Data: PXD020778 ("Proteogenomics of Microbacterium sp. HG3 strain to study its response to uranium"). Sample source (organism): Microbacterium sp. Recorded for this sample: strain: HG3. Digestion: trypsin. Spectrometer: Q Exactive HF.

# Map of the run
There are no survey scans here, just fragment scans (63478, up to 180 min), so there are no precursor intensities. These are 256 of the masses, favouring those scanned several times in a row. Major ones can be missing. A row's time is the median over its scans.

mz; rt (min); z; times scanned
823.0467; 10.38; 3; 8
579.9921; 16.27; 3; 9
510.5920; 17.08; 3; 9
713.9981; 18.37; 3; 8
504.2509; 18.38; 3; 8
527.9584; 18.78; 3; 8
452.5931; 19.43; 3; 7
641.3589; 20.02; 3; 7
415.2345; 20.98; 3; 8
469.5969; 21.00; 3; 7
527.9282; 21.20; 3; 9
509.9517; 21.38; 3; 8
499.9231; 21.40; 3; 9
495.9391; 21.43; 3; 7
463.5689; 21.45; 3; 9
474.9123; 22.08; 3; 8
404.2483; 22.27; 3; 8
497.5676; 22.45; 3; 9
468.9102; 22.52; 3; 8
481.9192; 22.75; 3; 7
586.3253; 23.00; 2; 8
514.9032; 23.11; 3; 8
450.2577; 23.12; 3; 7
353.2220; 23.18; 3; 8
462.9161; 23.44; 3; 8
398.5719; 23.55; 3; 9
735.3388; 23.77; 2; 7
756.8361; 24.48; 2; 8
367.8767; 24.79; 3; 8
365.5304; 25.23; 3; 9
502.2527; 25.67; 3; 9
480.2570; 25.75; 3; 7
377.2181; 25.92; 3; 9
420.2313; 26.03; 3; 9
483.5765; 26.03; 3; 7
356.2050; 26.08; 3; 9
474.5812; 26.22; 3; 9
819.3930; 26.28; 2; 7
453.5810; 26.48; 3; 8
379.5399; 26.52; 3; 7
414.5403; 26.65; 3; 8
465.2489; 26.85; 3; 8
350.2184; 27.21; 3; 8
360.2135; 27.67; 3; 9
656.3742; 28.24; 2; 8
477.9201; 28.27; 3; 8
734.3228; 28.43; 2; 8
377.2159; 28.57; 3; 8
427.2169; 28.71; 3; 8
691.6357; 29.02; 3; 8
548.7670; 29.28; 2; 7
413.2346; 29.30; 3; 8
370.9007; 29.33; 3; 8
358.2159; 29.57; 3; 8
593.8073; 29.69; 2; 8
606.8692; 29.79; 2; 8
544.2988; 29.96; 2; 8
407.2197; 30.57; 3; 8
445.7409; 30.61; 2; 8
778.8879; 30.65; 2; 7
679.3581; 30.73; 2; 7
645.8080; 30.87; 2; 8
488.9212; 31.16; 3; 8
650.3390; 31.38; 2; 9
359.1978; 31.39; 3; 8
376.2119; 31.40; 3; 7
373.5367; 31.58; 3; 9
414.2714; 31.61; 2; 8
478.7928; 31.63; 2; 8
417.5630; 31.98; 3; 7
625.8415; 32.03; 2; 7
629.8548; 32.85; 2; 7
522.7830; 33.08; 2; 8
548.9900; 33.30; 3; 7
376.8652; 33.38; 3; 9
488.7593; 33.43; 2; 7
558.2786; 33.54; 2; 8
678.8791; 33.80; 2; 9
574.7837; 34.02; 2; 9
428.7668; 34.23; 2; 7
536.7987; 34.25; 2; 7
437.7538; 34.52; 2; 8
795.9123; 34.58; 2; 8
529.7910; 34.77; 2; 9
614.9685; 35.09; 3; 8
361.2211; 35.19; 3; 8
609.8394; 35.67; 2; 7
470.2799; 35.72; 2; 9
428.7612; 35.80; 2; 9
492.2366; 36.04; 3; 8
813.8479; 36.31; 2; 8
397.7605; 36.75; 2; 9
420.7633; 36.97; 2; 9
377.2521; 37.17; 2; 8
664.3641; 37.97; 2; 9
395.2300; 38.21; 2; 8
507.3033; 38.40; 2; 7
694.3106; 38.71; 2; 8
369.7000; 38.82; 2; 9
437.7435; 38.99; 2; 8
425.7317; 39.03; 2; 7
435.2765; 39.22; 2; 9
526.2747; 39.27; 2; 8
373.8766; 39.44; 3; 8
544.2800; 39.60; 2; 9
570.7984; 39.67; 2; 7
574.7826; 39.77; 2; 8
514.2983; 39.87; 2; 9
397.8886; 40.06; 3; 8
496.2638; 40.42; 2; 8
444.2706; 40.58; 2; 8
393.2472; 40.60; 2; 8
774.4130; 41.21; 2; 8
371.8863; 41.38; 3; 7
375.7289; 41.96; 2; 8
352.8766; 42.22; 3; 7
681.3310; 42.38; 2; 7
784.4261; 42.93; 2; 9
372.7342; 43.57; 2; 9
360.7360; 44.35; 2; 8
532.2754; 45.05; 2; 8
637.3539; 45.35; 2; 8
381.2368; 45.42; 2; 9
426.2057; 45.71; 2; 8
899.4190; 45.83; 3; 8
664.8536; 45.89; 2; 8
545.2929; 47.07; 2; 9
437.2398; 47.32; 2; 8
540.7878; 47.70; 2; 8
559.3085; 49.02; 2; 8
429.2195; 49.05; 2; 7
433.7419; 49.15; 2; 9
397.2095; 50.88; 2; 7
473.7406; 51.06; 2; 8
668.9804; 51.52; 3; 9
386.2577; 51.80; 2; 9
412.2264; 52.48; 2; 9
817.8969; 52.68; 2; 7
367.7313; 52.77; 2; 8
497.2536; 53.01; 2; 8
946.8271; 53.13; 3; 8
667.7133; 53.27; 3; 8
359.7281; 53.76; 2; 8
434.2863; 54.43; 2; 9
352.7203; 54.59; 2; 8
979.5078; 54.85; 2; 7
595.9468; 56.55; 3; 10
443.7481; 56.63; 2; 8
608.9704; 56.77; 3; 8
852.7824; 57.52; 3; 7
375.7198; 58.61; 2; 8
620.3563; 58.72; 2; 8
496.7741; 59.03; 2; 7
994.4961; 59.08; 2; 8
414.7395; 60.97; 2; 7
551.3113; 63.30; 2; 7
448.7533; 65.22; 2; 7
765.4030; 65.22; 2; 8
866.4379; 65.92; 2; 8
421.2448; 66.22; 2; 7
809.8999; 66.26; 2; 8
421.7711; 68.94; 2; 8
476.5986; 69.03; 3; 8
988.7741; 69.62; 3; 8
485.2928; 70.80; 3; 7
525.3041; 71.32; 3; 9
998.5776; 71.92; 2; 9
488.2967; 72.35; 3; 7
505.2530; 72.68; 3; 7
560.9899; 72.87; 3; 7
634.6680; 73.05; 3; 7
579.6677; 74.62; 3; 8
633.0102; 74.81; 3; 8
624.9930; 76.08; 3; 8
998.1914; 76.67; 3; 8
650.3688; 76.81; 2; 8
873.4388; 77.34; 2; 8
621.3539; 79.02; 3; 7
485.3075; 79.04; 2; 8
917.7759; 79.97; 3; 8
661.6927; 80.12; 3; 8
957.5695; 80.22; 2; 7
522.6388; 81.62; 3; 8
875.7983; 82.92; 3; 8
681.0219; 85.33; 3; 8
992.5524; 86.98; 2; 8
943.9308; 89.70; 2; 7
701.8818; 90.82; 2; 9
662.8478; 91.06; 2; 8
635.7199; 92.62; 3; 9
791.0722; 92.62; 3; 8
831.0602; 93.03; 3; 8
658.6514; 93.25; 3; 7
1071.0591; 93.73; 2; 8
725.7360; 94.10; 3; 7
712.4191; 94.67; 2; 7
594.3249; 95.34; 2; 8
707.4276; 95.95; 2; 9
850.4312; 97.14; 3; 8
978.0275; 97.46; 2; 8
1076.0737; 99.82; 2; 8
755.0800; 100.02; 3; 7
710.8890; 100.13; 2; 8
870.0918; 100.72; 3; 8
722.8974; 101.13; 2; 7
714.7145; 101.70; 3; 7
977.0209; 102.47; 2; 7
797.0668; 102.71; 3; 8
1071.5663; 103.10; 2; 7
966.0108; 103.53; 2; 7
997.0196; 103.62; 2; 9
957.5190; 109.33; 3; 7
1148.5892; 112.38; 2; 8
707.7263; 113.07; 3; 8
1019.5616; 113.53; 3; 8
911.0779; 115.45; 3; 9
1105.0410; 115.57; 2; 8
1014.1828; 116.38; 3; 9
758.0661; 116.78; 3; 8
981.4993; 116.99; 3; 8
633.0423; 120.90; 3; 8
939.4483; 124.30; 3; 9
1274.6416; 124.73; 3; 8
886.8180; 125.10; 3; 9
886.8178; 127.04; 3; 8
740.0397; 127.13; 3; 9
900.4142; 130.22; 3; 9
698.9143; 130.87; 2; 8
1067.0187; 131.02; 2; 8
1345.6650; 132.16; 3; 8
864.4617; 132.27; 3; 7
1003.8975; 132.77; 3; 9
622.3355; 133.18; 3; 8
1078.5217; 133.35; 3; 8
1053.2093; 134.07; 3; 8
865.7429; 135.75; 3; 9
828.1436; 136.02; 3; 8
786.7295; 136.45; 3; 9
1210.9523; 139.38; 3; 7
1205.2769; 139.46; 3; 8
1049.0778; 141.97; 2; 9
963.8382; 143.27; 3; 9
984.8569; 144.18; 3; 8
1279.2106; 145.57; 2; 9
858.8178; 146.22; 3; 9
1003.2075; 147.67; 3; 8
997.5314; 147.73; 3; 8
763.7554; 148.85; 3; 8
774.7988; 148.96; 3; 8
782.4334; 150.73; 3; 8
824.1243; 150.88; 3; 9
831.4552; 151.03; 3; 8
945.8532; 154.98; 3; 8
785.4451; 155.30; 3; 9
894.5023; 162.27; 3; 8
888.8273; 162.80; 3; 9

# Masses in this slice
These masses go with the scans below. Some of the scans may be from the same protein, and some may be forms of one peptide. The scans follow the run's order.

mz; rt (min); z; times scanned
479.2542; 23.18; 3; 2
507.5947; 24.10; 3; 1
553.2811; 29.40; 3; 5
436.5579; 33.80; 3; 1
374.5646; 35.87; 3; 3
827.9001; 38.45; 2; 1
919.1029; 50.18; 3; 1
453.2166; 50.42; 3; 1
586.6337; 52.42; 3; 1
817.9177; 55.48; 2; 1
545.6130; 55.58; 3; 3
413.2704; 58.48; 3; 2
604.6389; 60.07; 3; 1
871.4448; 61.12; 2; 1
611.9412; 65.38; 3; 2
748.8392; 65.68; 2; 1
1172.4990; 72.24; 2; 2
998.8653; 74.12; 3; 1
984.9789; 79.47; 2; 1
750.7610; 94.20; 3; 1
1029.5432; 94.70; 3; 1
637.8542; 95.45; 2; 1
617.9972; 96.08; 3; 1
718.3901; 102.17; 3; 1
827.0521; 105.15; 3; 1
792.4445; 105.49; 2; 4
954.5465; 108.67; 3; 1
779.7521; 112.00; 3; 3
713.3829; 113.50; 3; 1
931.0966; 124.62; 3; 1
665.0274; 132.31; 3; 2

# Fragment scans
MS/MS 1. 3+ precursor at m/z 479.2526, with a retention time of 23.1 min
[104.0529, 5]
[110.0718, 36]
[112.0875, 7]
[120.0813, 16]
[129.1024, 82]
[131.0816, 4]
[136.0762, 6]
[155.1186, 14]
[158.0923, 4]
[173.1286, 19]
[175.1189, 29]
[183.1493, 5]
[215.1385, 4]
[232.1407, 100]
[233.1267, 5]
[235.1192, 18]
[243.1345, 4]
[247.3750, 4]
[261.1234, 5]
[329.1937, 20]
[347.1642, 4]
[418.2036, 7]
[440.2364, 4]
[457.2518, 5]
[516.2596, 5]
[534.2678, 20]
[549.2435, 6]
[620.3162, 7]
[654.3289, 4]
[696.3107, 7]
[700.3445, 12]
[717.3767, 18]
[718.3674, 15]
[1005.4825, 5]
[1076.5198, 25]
Fragment assignments: y1 = 175.12; y2 = 232.14; y3 = 347.16; y4 = 418.20; y5 = 549.24; y6 = 696.31; y12++ = 654.33; y1-NH3 = 158.09; immonium M = 104.05; immonium R-NH3 = 112.09; immonium F = 120.08
Matches: {"KAADRVVFMADGR": "almost certain"}
Source protein: Amino acid ABC transporter ATP-binding protein (NMQ05_06630, A0ACD4BBJ2, Microbacterium maritypicum)

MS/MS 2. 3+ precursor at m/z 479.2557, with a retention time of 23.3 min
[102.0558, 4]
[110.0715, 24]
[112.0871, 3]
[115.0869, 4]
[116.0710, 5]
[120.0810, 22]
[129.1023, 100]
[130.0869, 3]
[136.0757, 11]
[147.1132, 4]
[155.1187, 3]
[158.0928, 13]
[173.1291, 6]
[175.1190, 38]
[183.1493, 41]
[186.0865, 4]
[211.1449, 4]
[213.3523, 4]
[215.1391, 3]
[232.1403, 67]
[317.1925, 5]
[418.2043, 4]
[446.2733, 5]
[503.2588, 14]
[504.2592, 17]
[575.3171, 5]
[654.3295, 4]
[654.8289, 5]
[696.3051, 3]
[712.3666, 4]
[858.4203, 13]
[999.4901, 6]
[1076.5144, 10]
The same precursor as scan 1 and at about the same time. Shared peaks include that scan's y1, y2, y4 and y12++.
Fragment assignments: y1 = 175.12; y2 = 232.14; y4 = 418.20; y12++ = 654.33; y1-NH3 = 158.09; immonium R-NH3 = 112.09; immonium F = 120.08; y12++ M+1 = 654.83
Matches: {"KAADRVVFMADGR": "highly likely"}
Source protein: Amino acid ABC transporter ATP-binding protein (NMQ05_06630, A0ACD4BBJ2, Microbacterium maritypicum)

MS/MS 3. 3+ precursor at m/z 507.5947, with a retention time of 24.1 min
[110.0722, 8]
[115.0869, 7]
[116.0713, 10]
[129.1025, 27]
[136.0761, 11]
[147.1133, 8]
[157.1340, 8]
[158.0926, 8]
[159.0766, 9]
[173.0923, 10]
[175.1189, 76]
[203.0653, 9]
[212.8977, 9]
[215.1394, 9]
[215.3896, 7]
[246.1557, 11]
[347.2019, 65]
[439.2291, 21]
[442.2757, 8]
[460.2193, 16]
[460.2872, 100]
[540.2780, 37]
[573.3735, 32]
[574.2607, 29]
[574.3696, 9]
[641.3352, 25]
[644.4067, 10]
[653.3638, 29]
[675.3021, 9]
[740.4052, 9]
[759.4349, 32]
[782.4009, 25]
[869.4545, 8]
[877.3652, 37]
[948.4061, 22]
Fragment assignments: y1 = 175.12; y2 = 246.16; y3 = 347.20; y4 = 460.29; y5 = 573.37; y6 = 644.41; y7 = 759.43; b4 = 460.22; b5 = 574.26; b6 = 675.30; b8 = 877.37; b9 = 948.41; y1-NH3 = 158.09; y4-H2O = 442.28; int TA = 173.09; int SD = 203.07; int LT = 215.14
Matches: {"SRTDNTSDALLTAR": "almost certain"}

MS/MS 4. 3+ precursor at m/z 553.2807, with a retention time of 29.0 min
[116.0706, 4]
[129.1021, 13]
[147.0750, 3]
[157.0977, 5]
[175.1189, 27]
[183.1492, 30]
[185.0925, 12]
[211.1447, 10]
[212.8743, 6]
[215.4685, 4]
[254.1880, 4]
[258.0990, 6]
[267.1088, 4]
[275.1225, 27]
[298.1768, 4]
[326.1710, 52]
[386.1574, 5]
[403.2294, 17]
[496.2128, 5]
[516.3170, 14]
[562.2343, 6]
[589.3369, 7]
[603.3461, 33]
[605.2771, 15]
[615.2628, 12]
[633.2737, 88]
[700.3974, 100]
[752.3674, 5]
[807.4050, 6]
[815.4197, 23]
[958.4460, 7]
Fragment assignments: y1 = 175.12; y3 = 403.23; y4 = 516.32; y5 = 603.35; y6 = 700.40; y7 = 815.42; b2 = 275.12; b5 = 562.23; b6 = 633.27; b9 = 958.45; y14-NH3++ = 752.37; b3-H2O = 386.16; b6-H2O = 615.26; a6 = 605.28; int PS-CO = 157.10; int PL-CO = 183.15; int PS = 185.09; int PL = 211.14; int HE = 267.11; int PSI = 298.18; int PLD = 326.17
Matches: {"HHETGAPLDPSIVER": "almost certain"}

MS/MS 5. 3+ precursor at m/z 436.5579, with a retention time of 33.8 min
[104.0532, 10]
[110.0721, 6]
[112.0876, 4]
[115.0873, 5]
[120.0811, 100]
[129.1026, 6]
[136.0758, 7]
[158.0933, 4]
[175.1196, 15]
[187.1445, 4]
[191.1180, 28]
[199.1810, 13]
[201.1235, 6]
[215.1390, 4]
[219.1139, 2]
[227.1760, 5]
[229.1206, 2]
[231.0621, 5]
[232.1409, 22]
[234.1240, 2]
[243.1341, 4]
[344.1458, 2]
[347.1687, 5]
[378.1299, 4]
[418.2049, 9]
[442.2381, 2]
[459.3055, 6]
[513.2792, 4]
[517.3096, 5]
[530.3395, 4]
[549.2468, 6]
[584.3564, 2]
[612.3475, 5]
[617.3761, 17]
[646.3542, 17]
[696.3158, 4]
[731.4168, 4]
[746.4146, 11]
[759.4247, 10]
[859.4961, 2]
Compared with scan 1, this peptide measures about 128.08 Da lighter. Shared peaks include that scan's y1, y2, y3, y4, y5 and y6.
Fragment assignments: y1 = 175.12; y2 = 232.14; y3 = 347.17; y4 = 418.20; y5 = 549.25; y6 = 696.32; b5 = 513.28; b6 = 612.35; b7 = 759.42; y1-NH3 = 158.09; a2 = 115.09; a6 = 584.36; immonium M = 104.05; immonium R-NH3 = 112.09; immonium F = 120.08
Matches: {"AADRVVFMADGR": "almost certain"}
Source protein: Amino acid ABC transporter ATP-binding protein (NMQ05_06630, A0ACD4BBJ2, Microbacterium maritypicum)

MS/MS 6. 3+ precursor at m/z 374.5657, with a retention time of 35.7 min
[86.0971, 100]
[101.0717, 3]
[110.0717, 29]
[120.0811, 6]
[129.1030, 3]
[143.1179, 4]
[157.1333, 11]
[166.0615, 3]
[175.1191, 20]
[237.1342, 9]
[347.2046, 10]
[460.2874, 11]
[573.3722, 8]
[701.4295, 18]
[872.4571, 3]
Fragment assignments: y1 = 175.12; y3 = 347.20; y4 = 460.29; y5 = 573.37; y6 = 701.43; a2 = 157.13; int VH = 237.13; immonium L/I = 86.10; immonium Q = 101.07; immonium H = 110.07
Matches: {"LAVHQLLATR": "almost certain"}
Source protein: Transcription antitermination factor NusB (PWF71_08155, A0AAJ6ARH7, Microbacterium maritypicum)

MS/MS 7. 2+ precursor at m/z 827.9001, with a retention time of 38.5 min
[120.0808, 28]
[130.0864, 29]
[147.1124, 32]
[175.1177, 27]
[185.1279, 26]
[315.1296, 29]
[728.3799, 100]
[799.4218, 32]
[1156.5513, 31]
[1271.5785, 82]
Fragment assignments: y1 = 175.12; y6 = 728.38; y7 = 799.42; y11 = 1156.55; y12 = 1271.58; b2 = 185.13; int AQD = 315.13
Matches: {"IAAQDAGNDAPAAQWR": "highly likely"}
Source protein: MarR family transcriptional regulator (NMQ05_10175, A0ACD4B1Z3, Microbacterium maritypicum)

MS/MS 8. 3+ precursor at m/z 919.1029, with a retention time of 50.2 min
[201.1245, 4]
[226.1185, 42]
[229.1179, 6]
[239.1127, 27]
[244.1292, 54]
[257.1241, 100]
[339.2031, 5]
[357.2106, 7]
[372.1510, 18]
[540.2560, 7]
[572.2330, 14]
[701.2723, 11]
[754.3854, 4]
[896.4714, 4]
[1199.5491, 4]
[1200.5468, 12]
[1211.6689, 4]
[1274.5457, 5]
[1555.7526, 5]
Fragment assignments: y2 = 257.12; y3 = 372.15; y5 = 572.23; y6 = 701.27; y10 = 1200.55; b2 = 229.12; b3 = 357.21; b14 = 1555.75; y2-H2O = 239.11; b3-H2O = 339.20; a2 = 201.12; int DK = 244.13; int PGTFH = 540.26
Matches: {"IDKPGTFHTLWSGDRTEIEAEDTH": "highly likely"}

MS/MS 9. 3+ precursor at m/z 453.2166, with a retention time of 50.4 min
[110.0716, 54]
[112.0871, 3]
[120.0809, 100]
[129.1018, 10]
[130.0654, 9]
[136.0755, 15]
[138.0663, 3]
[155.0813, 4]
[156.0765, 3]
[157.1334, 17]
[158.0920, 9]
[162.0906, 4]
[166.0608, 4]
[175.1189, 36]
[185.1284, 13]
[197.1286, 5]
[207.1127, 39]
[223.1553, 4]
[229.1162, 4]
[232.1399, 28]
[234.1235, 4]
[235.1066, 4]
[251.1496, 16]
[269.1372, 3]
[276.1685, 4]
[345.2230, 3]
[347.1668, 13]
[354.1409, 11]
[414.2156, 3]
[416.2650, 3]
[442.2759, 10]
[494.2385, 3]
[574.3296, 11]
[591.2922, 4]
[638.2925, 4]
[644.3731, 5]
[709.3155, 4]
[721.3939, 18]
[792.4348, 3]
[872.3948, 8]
Fragment assignments: y1 = 175.12; y2 = 232.14; y3 = 347.17; y4 = 494.24; y6 = 638.29; y7 = 709.32; y8 = 872.39; b2 = 235.11; y1-NH3 = 158.09; b4-H2O++ = 234.12; a2 = 207.11; int LH-CO = 223.16; int LH = 251.15; int LHY = 414.22; immonium H = 110.07; immonium R-NH3 = 112.09; immonium F = 120.08; immonium Y = 136.08
Matches: {"SFLHYAGSFDGR picked at isotope +1": "almost certain"}

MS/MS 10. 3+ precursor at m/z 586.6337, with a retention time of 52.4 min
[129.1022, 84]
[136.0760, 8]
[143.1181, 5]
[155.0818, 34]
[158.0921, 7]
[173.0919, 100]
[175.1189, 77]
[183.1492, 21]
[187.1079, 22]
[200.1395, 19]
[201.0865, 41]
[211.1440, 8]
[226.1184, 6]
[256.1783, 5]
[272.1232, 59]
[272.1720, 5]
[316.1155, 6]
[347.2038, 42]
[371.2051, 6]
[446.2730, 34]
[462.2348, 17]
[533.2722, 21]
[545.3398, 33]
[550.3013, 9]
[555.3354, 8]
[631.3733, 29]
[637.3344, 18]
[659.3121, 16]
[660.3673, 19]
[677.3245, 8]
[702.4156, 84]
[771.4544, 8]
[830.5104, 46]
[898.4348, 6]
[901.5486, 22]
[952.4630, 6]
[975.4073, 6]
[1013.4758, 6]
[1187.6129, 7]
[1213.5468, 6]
Fragment assignments: y1 = 175.12; y3 = 347.20; y4 = 446.27; y5 = 545.34; y6 = 660.37; y11 = 1187.61; b2 = 201.09; b3 = 316.12; b11 = 1213.55; y1-NH3 = 158.09; a2 = 173.09; int DVR = 371.21
Matches: {"AEDVRPPEGFDVVTAR": "almost certain"}

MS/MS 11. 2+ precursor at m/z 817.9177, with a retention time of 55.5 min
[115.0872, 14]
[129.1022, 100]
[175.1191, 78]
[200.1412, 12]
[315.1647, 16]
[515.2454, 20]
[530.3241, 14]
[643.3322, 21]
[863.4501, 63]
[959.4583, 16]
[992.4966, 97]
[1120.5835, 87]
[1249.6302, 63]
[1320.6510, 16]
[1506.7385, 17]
Fragment assignments: y1 = 175.12; y4 = 530.32; y7 = 863.45; y8 = 992.50; y9 = 1120.58; y10 = 1249.63; y11 = 1320.65; y13 = 1506.74; b2 = 200.14; b3 = 315.16; b5 = 515.25; b6 = 643.33
Matches: {"KADAEKEAMMLLER": "almost certain"}
Source protein: Amino acid ABC transporter ATP-binding protein (NMQ05_06630, A0ACD4BBJ2, Microbacterium maritypicum)

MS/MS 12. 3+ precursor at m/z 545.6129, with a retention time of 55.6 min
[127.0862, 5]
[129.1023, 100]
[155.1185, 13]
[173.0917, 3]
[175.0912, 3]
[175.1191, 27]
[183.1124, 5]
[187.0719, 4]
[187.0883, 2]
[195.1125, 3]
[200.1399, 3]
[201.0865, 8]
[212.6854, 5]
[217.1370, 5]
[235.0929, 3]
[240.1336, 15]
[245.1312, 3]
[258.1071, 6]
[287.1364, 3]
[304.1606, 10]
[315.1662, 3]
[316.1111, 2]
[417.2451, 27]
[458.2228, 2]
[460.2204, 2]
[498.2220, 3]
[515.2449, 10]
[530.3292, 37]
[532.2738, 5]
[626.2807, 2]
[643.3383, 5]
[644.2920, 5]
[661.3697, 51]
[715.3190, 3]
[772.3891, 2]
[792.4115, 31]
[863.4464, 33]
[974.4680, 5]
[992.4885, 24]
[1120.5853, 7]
The same neutral mass as scan 11, in a different charge state and at about the same time. The peaks in common include scan 11's b3, b5, b6, y1, y4, y7, y8 and y9.
Fragment assignments: y1 = 175.12; y2 = 304.16; y3 = 417.25; y4 = 530.33; y5 = 661.37; y6 = 792.41; y7 = 863.45; y8 = 992.49; y9 = 1120.59; b2 = 200.14; b3 = 315.17; b5 = 515.24; b6 = 643.34; b7 = 772.39; b9 = 974.47; y2-NH3 = 287.14; b2-NH3 = 183.11; b5-NH3 = 498.22; int AE-CO = 173.09; int AD = 187.07; int AE = 201.09; int ML-CO = 217.14; int ML = 245.13; int ADA = 258.11; int DAE = 316.11; int AEKE = 458.22; int KEAM = 460.22
Matches: {"KADAEKEAMMLLER": "almost certain"}
Source protein: Amino acid ABC transporter ATP-binding protein (NMQ05_06630, A0ACD4BBJ2, Microbacterium maritypicum)

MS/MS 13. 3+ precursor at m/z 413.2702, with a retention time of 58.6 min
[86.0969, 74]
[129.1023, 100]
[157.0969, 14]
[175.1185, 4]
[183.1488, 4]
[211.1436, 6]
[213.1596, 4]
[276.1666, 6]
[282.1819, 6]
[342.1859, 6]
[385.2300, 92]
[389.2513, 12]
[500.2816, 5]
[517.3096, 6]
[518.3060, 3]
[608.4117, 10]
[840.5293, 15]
Fragment assignments: y1 = 175.12; y2 = 276.17; y3 = 389.25; y4 = 517.31; y7 = 840.53; b2 = 157.10; b6 = 608.41; y4-NH3 = 500.28; a2 = 129.10; int PL-CO = 183.15; int PL = 211.14; int VL = 213.16; immonium L/I = 86.10
Matches: {"GVLKPLIQLTR": "more likely than not", "GVLKPLLQLTR": "less likely"}
Source protein: Epimerase (MLI01_20010, A0A4Y4B649, Microbacterium maritypicum)

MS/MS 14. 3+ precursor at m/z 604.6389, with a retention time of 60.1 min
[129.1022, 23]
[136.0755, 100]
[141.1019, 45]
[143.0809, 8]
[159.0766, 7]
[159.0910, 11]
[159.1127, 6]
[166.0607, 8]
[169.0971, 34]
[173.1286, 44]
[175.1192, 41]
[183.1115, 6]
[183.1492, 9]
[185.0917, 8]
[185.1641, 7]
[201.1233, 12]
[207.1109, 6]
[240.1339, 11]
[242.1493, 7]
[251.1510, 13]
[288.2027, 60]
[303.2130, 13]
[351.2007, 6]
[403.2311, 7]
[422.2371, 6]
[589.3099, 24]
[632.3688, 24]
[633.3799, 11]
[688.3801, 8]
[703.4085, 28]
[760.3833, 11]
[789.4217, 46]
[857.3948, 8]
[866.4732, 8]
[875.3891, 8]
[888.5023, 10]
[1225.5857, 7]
Fragment assignments: -
Matches: unidentified

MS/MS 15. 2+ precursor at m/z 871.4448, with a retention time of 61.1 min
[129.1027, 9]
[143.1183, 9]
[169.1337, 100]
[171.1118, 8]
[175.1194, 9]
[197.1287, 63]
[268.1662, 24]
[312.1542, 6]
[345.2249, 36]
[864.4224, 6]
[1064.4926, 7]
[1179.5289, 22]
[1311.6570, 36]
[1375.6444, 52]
Fragment assignments: y1 = 175.12; y3 = 345.22; y8 = 864.42; y10 = 1064.49; y11 = 1179.53; y13 = 1375.64; b2 = 171.11; b3 = 268.17; y13-CH4SO = 1311.66; a2 = 143.12; int VP-CO = 169.13; int VP = 197.13; int PVD = 312.15
Matches: {"AVPVPVDAEGM(ox)TVDGLR": "highly likely"}
Source protein: Aminotransferase class I/II-fold pyridoxal phosphate-dependent enzyme (F6W70_08660, A0AAD3X787, Microbacterium maritypicum)

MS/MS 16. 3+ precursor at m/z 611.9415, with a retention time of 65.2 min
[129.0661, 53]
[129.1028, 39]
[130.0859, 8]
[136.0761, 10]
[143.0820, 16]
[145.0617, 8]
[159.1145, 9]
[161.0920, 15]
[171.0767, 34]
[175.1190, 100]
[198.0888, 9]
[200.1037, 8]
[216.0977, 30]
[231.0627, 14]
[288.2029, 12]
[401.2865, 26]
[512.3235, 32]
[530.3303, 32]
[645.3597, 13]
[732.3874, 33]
Fragment assignments: -
Matches: unknown

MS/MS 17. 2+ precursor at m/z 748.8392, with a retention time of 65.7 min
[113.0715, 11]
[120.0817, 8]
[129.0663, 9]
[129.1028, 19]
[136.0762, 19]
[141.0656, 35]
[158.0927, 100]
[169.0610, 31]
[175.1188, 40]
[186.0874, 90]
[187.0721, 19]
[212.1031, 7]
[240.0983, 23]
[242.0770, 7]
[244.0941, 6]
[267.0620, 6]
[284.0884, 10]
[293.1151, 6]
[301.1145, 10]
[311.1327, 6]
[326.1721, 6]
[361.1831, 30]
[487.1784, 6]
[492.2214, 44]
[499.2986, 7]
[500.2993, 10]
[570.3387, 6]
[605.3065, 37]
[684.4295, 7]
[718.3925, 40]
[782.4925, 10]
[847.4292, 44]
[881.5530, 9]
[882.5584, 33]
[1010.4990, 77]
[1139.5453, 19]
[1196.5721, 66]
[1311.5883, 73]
Fragment assignments: y1 = 175.12; y3 = 361.18; y4 = 492.22; y5 = 605.31; y6 = 718.39; y7 = 847.43; y8 = 1010.50; y9 = 1139.55; y10 = 1196.57; y11 = 1311.59; b2 = 186.09; b3 = 301.11; b5 = 487.18; b2-NH3 = 169.06; b3-NH3 = 284.09; a2 = 158.09; int AD = 187.07; int ADG = 244.09; int EY = 293.12; immonium Y = 136.08
Matches: {"NADGEYELIMGER": "almost certain"}
Likely interfering peptide: EQADGIVVLAPQVR/2 at m/z 747.92, with y4 = 499.30; y5 = 570.34; y7 = 782.49; y8 = 881.55

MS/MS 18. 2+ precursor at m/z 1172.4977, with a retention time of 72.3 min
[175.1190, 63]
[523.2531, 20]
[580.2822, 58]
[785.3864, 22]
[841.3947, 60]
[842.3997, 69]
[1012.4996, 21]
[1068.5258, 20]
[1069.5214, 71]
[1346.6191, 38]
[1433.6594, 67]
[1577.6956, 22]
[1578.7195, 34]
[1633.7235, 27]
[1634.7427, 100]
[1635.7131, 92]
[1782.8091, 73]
Fragment assignments: -
Matches: no confident match

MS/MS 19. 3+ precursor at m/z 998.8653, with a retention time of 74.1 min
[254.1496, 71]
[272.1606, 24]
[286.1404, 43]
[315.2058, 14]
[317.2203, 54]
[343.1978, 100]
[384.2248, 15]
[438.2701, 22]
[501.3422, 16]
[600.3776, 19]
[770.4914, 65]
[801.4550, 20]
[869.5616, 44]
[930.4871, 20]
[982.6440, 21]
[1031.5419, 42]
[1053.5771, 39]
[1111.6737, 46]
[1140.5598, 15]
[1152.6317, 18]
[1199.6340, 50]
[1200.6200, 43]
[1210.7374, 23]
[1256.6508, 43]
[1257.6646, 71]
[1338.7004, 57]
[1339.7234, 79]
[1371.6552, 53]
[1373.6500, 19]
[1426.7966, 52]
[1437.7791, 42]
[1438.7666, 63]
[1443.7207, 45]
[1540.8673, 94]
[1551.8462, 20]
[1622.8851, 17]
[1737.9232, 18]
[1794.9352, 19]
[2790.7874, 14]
Fragment assignments: -
Matches: no peptide assigned
Seems to contain ions of: VVVNAGERVEVGEVIADGPATENGELALGK/3 at m/z 998.19, with y3 = 317.22; y5 = 501.34; y9 = 930.49; y10 = 1031.54; b11 = 1152.63; y12 = 1199.63; y13 = 1256.65; b13 = 1338.70; b14 = 1437.78

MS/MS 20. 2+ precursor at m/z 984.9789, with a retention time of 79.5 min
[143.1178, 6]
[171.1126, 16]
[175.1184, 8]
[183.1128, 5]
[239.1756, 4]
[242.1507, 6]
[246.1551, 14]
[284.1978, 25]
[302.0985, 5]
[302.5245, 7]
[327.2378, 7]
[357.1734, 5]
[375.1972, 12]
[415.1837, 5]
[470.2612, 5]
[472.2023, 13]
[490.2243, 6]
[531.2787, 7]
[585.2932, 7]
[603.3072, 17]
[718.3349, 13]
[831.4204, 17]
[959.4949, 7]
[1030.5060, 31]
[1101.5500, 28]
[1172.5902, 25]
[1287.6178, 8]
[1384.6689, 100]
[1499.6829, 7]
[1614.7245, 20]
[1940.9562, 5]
Fragment assignments: y1 = 175.12; y2 = 246.16; y3 = 375.20; y4 = 490.22; y5 = 603.31; y6 = 718.33; y7 = 831.42; y9 = 1030.51; y10 = 1101.55; y11 = 1172.59; y12 = 1287.62; y13 = 1384.67; y14 = 1499.68; y15 = 1614.72; b2 = 171.11; b3 = 284.20; b5 = 470.26; b6 = 585.29; a2 = 143.12; int QL = 242.15; int ADD = 302.10; int QLD = 357.17; int LADD = 415.18
Matches: {"LGLADDPDAAAQLDLDEAR": "more likely than not", "LGLADDPDAAAQIDLDEAR": "less likely"}
Source protein: DUF1844 domain-containing protein (MLI01_11500, A0A4Y4B391, Microbacterium maritypicum)

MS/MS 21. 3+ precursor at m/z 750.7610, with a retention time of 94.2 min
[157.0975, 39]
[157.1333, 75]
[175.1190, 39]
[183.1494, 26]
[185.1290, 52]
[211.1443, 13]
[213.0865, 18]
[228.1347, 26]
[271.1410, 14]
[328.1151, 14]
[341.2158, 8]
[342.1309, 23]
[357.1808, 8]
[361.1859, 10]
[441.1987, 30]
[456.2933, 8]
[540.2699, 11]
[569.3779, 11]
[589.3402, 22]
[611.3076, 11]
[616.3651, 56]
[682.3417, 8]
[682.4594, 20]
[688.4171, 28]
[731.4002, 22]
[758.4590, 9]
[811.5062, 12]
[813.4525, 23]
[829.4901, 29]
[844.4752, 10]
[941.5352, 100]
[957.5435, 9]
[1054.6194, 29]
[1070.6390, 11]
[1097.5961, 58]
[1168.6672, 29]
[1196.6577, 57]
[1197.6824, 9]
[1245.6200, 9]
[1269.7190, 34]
Fragment assignments: y6 = 616.37; y7 = 731.40; y8 = 844.48; y9 = 941.54; y10 = 1054.62; b4 = 456.29; b5 = 569.38; b6 = 682.46; b7 = 811.51; b10 = 1097.60; b11 = 1196.66; a11 = 1168.67; int PLDPTS = 611.31
Matches: {"RSLVLLENDGVLPLDPTSALK": "almost certain"}

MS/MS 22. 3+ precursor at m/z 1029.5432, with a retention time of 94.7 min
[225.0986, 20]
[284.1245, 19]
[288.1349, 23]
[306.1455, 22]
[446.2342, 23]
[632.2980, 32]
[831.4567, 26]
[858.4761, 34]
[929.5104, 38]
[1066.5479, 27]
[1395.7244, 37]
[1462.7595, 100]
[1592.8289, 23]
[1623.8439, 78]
Fragment assignments: y5 = 446.23; y7 = 632.30; y9 = 858.48; y10 = 929.51; y11 = 1066.55; y15 = 1462.76; b3 = 306.15; b13 = 1395.72; b3-H2O = 288.13; int PGE = 284.12
Matches: {"FGTLVANDHIDLVVQPGEIHALLGENGAGK picked at isotope +2": "about even", "FGTLVANDHIDLVVEPGEIHALLGENGAGK picked at isotope +1": "less likely"}

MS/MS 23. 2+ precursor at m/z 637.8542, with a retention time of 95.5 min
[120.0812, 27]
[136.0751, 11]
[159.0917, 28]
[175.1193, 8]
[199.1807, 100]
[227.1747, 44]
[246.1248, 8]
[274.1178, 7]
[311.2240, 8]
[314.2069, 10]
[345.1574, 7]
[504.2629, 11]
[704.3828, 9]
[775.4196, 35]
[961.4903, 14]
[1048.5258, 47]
Fragment assignments: y4 = 504.26; y6 = 704.38; y7 = 775.42; y8 = 961.49; y9 = 1048.53; b2 = 227.17; b3 = 314.21; a2 = 199.18; int SW-CO = 246.12; int SW = 274.12; int SWA = 345.16; immonium W = 159.09
Matches: {"LLSWASLIDEK": "almost certain"}

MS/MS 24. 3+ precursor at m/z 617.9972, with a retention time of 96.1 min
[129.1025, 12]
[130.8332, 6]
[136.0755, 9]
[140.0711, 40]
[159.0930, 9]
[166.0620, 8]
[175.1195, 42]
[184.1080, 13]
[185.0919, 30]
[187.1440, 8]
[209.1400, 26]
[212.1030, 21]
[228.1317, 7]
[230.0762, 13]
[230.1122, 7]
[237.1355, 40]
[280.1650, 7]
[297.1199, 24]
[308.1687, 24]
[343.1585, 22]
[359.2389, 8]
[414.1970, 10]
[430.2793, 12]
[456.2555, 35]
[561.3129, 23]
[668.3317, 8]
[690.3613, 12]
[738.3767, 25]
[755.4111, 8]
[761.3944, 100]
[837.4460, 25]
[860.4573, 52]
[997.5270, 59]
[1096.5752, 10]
Fragment assignments: y1 = 175.12; y3 = 359.24; y4 = 430.28; y5 = 561.31; y6 = 690.36; y7 = 761.39; y8 = 860.46; y9 = 997.53; y10 = 1096.58; b2 = 230.11; b2-H2O = 212.10; b6-NH3 = 668.33; b7-H2O = 738.38; b8-H2O = 837.45; int VH-CO = 209.14; int NL = 228.13; int DN = 230.08; int VH = 237.14; int AVH = 308.17; int LDN = 343.16; int DNLA = 414.20
Matches: {"QTLDNLAVHVAEMAIAR": "almost certain"}

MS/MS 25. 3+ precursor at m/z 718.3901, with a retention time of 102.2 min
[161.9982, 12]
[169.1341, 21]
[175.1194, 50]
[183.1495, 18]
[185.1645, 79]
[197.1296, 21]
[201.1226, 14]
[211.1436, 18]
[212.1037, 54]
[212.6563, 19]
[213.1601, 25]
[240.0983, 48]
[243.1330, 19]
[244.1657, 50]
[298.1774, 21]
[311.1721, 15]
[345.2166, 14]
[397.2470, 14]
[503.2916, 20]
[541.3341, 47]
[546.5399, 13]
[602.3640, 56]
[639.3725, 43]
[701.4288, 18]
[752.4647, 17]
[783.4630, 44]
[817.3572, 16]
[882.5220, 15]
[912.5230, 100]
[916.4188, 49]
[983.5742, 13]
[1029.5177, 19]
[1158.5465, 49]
Fragment assignments: y2 = 244.17; y3 = 345.22; y5 = 541.33; y7 = 783.46; y8 = 882.52; b8 = 817.36; b9 = 916.42; b11 = 1158.55; int PVT = 298.18
Matches: {"KGDNAP(ox)M(ox)AVIELVLEPVTPK": "less likely"}
Source protein: Large ribosomal subunit protein bL17 (rplQ, A0A4Y4B5E9, Microbacterium maritypicum), if the peptide is right

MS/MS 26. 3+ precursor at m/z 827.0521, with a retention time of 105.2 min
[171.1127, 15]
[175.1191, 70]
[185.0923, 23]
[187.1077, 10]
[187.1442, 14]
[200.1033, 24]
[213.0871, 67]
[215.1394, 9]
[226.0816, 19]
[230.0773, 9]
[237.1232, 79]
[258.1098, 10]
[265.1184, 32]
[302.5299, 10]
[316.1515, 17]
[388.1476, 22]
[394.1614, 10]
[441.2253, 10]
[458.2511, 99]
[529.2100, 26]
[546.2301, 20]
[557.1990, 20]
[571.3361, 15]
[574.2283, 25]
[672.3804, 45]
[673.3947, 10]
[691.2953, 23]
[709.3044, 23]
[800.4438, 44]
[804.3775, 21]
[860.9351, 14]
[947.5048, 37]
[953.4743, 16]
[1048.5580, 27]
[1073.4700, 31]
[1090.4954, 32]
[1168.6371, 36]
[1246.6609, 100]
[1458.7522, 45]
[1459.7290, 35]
Fragment assignments: y1 = 175.12; y9 = 1090.50; y16++ = 953.47; b4 = 388.15; b5 = 574.23; y9-NH3 = 1073.47; b5-NH3 = 557.20; a5 = 546.23
Matches: {"ASDNWWQAFLAVPEEERGSMR": "about even"}
Source protein: Siderophore-interacting protein (PWF71_01910, A0AAJ5VC26, Microbacterium maritypicum), if the peptide is right

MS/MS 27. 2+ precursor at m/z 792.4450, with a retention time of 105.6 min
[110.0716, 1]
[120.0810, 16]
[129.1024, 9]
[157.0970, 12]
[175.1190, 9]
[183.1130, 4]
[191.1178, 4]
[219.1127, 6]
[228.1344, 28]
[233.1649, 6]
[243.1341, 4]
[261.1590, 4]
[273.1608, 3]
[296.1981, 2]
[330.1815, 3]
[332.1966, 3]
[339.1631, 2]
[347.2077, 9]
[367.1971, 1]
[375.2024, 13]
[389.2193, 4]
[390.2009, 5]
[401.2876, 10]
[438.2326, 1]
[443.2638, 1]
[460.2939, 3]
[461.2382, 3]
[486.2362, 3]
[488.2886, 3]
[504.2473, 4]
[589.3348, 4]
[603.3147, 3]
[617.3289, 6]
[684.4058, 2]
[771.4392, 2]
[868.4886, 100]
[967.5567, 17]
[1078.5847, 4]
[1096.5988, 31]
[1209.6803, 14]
Fragment assignments: y1 = 175.12; y3 = 401.29; y6 = 684.41; y7 = 771.44; y8 = 868.49; y9 = 967.56; y10 = 1096.60; y11 = 1209.68; b2 = 157.10; b3 = 228.13; b4 = 375.20; b5 = 488.29; b6 = 617.33; y10-H2O = 1078.58; a2 = 129.10; a4 = 347.21; a5 = 460.29; a6 = 589.33; int AF-CO = 191.12; int AF = 219.11; int FI-CO = 233.16; int IE = 243.13; int FI = 261.16; int AFI = 332.20; int FIE = 390.20; int AFIE = 461.24; immonium F = 120.08
Matches: {"GVAFIEVPSPADILR": "almost certain"}
Source protein: Siderophore-interacting protein (PWF71_01910, A0AAJ5VC26, Microbacterium maritypicum)

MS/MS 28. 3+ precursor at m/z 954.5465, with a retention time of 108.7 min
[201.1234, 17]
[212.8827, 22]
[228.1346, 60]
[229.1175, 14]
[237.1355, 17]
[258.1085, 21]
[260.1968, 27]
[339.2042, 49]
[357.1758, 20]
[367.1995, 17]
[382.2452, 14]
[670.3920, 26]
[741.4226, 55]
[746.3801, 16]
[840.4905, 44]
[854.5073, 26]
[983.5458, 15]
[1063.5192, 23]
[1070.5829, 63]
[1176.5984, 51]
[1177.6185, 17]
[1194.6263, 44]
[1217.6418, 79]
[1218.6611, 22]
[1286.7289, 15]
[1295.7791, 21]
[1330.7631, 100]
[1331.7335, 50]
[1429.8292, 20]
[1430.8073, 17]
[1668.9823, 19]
Fragment assignments: y6 = 670.39; y7 = 741.42; y8 = 854.51; y9 = 983.55; y10 = 1070.58; y11 = 1217.64; y12 = 1330.76; y13 = 1429.83; b8 = 840.49; b12 = 1295.78; b24++ = 1286.73; int LS = 201.12; int EV = 229.12; int VH = 237.14
Matches: {"RVLSVIGDKEVVHVLFSEIAPLVADR": "highly likely"}
Source protein: Large ribosomal subunit protein bL17 (rplQ, A0A4Y4B5E9, Microbacterium maritypicum)

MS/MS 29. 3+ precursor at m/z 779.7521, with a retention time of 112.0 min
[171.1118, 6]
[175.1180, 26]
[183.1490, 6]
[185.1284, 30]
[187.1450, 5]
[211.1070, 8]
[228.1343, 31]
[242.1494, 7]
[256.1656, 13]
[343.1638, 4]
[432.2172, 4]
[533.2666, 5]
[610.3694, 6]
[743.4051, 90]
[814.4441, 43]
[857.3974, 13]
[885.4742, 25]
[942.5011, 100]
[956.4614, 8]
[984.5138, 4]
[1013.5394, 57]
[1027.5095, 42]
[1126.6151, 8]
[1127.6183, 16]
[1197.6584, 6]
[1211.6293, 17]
Fragment assignments: y1 = 175.12; y4 = 432.22; y5 = 533.27; y7 = 743.41; y8 = 814.44; y9 = 885.47; y10 = 942.50; y11 = 1013.54; y12 = 1126.62; y13 = 1197.66; b2 = 228.13; b3 = 343.16; b8 = 857.40; b9 = 956.46; b10 = 1027.51; b12 = 1211.63; b2-NH3 = 211.11; int VA = 171.11; int AL = 185.13; int QL = 242.15; int ALA = 256.17
Matches: {"VQDEGSQLVALALAGAAPITAGER": "almost certain"}
Source protein: Transcription antitermination factor NusB (PWF71_08155, A0AAJ6ARH7, Microbacterium maritypicum)

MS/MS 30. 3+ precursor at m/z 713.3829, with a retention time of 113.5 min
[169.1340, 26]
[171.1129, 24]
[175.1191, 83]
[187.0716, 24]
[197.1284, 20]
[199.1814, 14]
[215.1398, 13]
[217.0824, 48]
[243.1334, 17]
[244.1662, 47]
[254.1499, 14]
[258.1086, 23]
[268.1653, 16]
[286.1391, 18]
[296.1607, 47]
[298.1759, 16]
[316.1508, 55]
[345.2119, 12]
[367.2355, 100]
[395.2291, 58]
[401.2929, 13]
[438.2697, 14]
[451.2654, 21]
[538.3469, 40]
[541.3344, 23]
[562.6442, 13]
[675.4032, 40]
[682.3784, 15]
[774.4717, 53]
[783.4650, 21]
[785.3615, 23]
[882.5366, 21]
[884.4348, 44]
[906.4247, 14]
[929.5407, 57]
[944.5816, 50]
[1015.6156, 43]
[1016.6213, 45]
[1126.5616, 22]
Fragment assignments: y1 = 175.12; y4 = 538.35; y5 = 675.40; y6 = 774.47; y8 = 944.58; y9 = 1015.62; b3 = 296.16; b4 = 395.23; a2 = 197.13; a3 = 268.17; a4 = 367.24; int ADA = 258.11; int VAD = 286.14; y9 M+1 = 1016.62
Matches: {"(pyro)-QLAVADAADGDLAAVVHHLIR": "highly likely"}

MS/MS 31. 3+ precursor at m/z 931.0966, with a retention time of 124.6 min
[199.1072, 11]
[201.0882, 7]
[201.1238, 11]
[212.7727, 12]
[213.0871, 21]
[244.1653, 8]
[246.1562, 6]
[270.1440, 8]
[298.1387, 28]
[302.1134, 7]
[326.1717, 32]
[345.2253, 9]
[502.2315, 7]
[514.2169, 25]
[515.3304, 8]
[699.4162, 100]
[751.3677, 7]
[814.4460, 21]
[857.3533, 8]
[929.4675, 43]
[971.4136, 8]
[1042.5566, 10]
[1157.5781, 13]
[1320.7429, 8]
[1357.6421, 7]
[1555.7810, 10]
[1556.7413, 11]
Fragment assignments: y2 = 246.16; y3 = 345.23; y5 = 515.33; y7 = 699.42; y8 = 814.45; y9 = 929.47; y10 = 1042.56; y11 = 1157.58; b4 = 502.23; b3-H2O = 298.14; int PT = 199.11; int AE = 201.09; int SL = 201.12; int PD = 213.09; int PTA = 270.14; int WD = 302.11; int PDL = 326.17; int PTAED = 514.22
Matches: {"DSLWDYPDLMPTAEDIDDPSGLVAR": "highly likely"}

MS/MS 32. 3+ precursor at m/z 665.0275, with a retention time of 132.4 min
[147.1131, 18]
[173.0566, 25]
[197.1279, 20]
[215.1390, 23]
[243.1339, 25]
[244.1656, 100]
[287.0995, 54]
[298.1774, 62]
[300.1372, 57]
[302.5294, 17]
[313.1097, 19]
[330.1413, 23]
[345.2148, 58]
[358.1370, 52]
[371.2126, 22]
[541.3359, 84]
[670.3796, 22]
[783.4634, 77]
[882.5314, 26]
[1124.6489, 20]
Fragment assignments: y1 = 147.11; y2 = 244.17; y3 = 345.21; y5 = 541.34; y6 = 670.38; y7 = 783.46; y8 = 882.53; b2 = 173.06; b3 = 287.10; b4 = 358.14; a4 = 330.14; int PV = 197.13; int IE-CO = 215.14; int IE = 243.13; int PVT = 298.18; int APM = 300.14
Matches: {"GDNAPMAVIELVLEPVTPK": "almost certain"}
Source protein: Large ribosomal subunit protein bL17 (rplQ, A0A4Y4B5E9, Microbacterium maritypicum)

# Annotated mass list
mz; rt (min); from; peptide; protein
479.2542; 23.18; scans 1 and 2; KAADRVVFMADGR; Amino acid ABC transporter ATP-binding protein (A0ACD4BBJ2)
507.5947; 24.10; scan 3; SRTDNTSDALLTAR; -
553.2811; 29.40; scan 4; HHETGAPLDPSIVER; -
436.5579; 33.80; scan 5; AADRVVFMADGR; Amino acid ABC transporter ATP-binding protein (A0ACD4BBJ2)
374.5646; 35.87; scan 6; LAVHQLLATR; Transcription antitermination factor NusB (A0AAJ6ARH7)
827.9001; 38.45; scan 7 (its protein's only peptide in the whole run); IAAQDAGNDAPAAQWR; MarR family transcriptional regulator (A0ACD4B1Z3) (rests on one peptide)
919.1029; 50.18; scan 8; IDKPGTFHTLWSGDRTEIEAEDTH; -
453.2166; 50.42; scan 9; SFLHYAGSFDGR picked at isotope +1; -
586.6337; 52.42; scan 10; AEDVRPPEGFDVVTAR; -
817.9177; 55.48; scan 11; KADAEKEAMMLLER; Amino acid ABC transporter ATP-binding protein (A0ACD4BBJ2)
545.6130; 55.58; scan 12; KADAEKEAMMLLER; Amino acid ABC transporter ATP-binding protein (A0ACD4BBJ2)
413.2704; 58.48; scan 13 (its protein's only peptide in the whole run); GVLKPLIQLTR (I or L uncertain); Epimerase (A0A4Y4B649) (rests on one peptide)
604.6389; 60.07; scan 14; no label; -
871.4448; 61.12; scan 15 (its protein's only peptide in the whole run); AVPVPVDAEGM(ox)TVDGLR; Aminotransferase class I/II-fold pyridoxal phosphate-dependent enzyme (A0AAD3X787) (rests on one peptide)
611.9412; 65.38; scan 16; no label; -
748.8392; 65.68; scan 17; NADGEYELIMGER; -
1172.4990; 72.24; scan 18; no label; -
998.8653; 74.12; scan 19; no label; -
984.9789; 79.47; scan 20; LGLADDPDAAAQLDLDEAR (I or L uncertain); DUF1844 domain-containing protein (A0A4Y4B391)
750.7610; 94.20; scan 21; RSLVLLENDGVLPLDPTSALK; -
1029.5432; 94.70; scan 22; FGTLVANDHIDLVVQPGEIHALLGENGAGK picked at isotope +2 (uncertain); -
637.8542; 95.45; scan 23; LLSWASLIDEK; -
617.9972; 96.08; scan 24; QTLDNLAVHVAEMAIAR; -
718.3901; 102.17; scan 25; KGDNAP(ox)M(ox)AVIELVLEPVTPK (only a guess); rplQ, if the peptide is right
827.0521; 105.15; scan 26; ASDNWWQAFLAVPEEERGSMR (uncertain); Siderophore-interacting protein (A0AAJ5VC26), if the peptide is right
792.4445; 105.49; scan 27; GVAFIEVPSPADILR; Siderophore-interacting protein (A0AAJ5VC26)
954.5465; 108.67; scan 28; RVLSVIGDKEVVHVLFSEIAPLVADR; rplQ
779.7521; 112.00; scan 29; VQDEGSQLVALALAGAAPITAGER; Transcription antitermination factor NusB (A0AAJ6ARH7)
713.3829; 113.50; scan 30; (pyro)-QLAVADAADGDLAAVVHHLIR; -
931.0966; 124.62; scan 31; DSLWDYPDLMPTAEDIDDPSGLVAR; -
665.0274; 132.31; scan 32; GDNAPMAVIELVLEPVTPK; rplQ

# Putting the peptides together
- Scans 1, 2, 5, 11 and 12: 3 peptides of Amino acid ABC transporter ATP-binding protein (NMQ05_06630, A0ACD4BBJ2, Microbacterium maritypicum). These scans cover residues 116-129 and 207-219 of its 248 residues.
- Scans 6 and 29: 2 peptides of Transcription antitermination factor NusB (PWF71_08155, A0AAJ6ARH7, Microbacterium maritypicum). These scans cover residues 119-128 and 267-290 of its 499 residues.
- Scans 28 and 32: 2 peptides of Large ribosomal subunit protein bL17 (rplQ, A0A4Y4B5E9, Microbacterium maritypicum). These scans cover residues 65-90 and 105-123 of its 186 residues. Scan 25 may belong here too.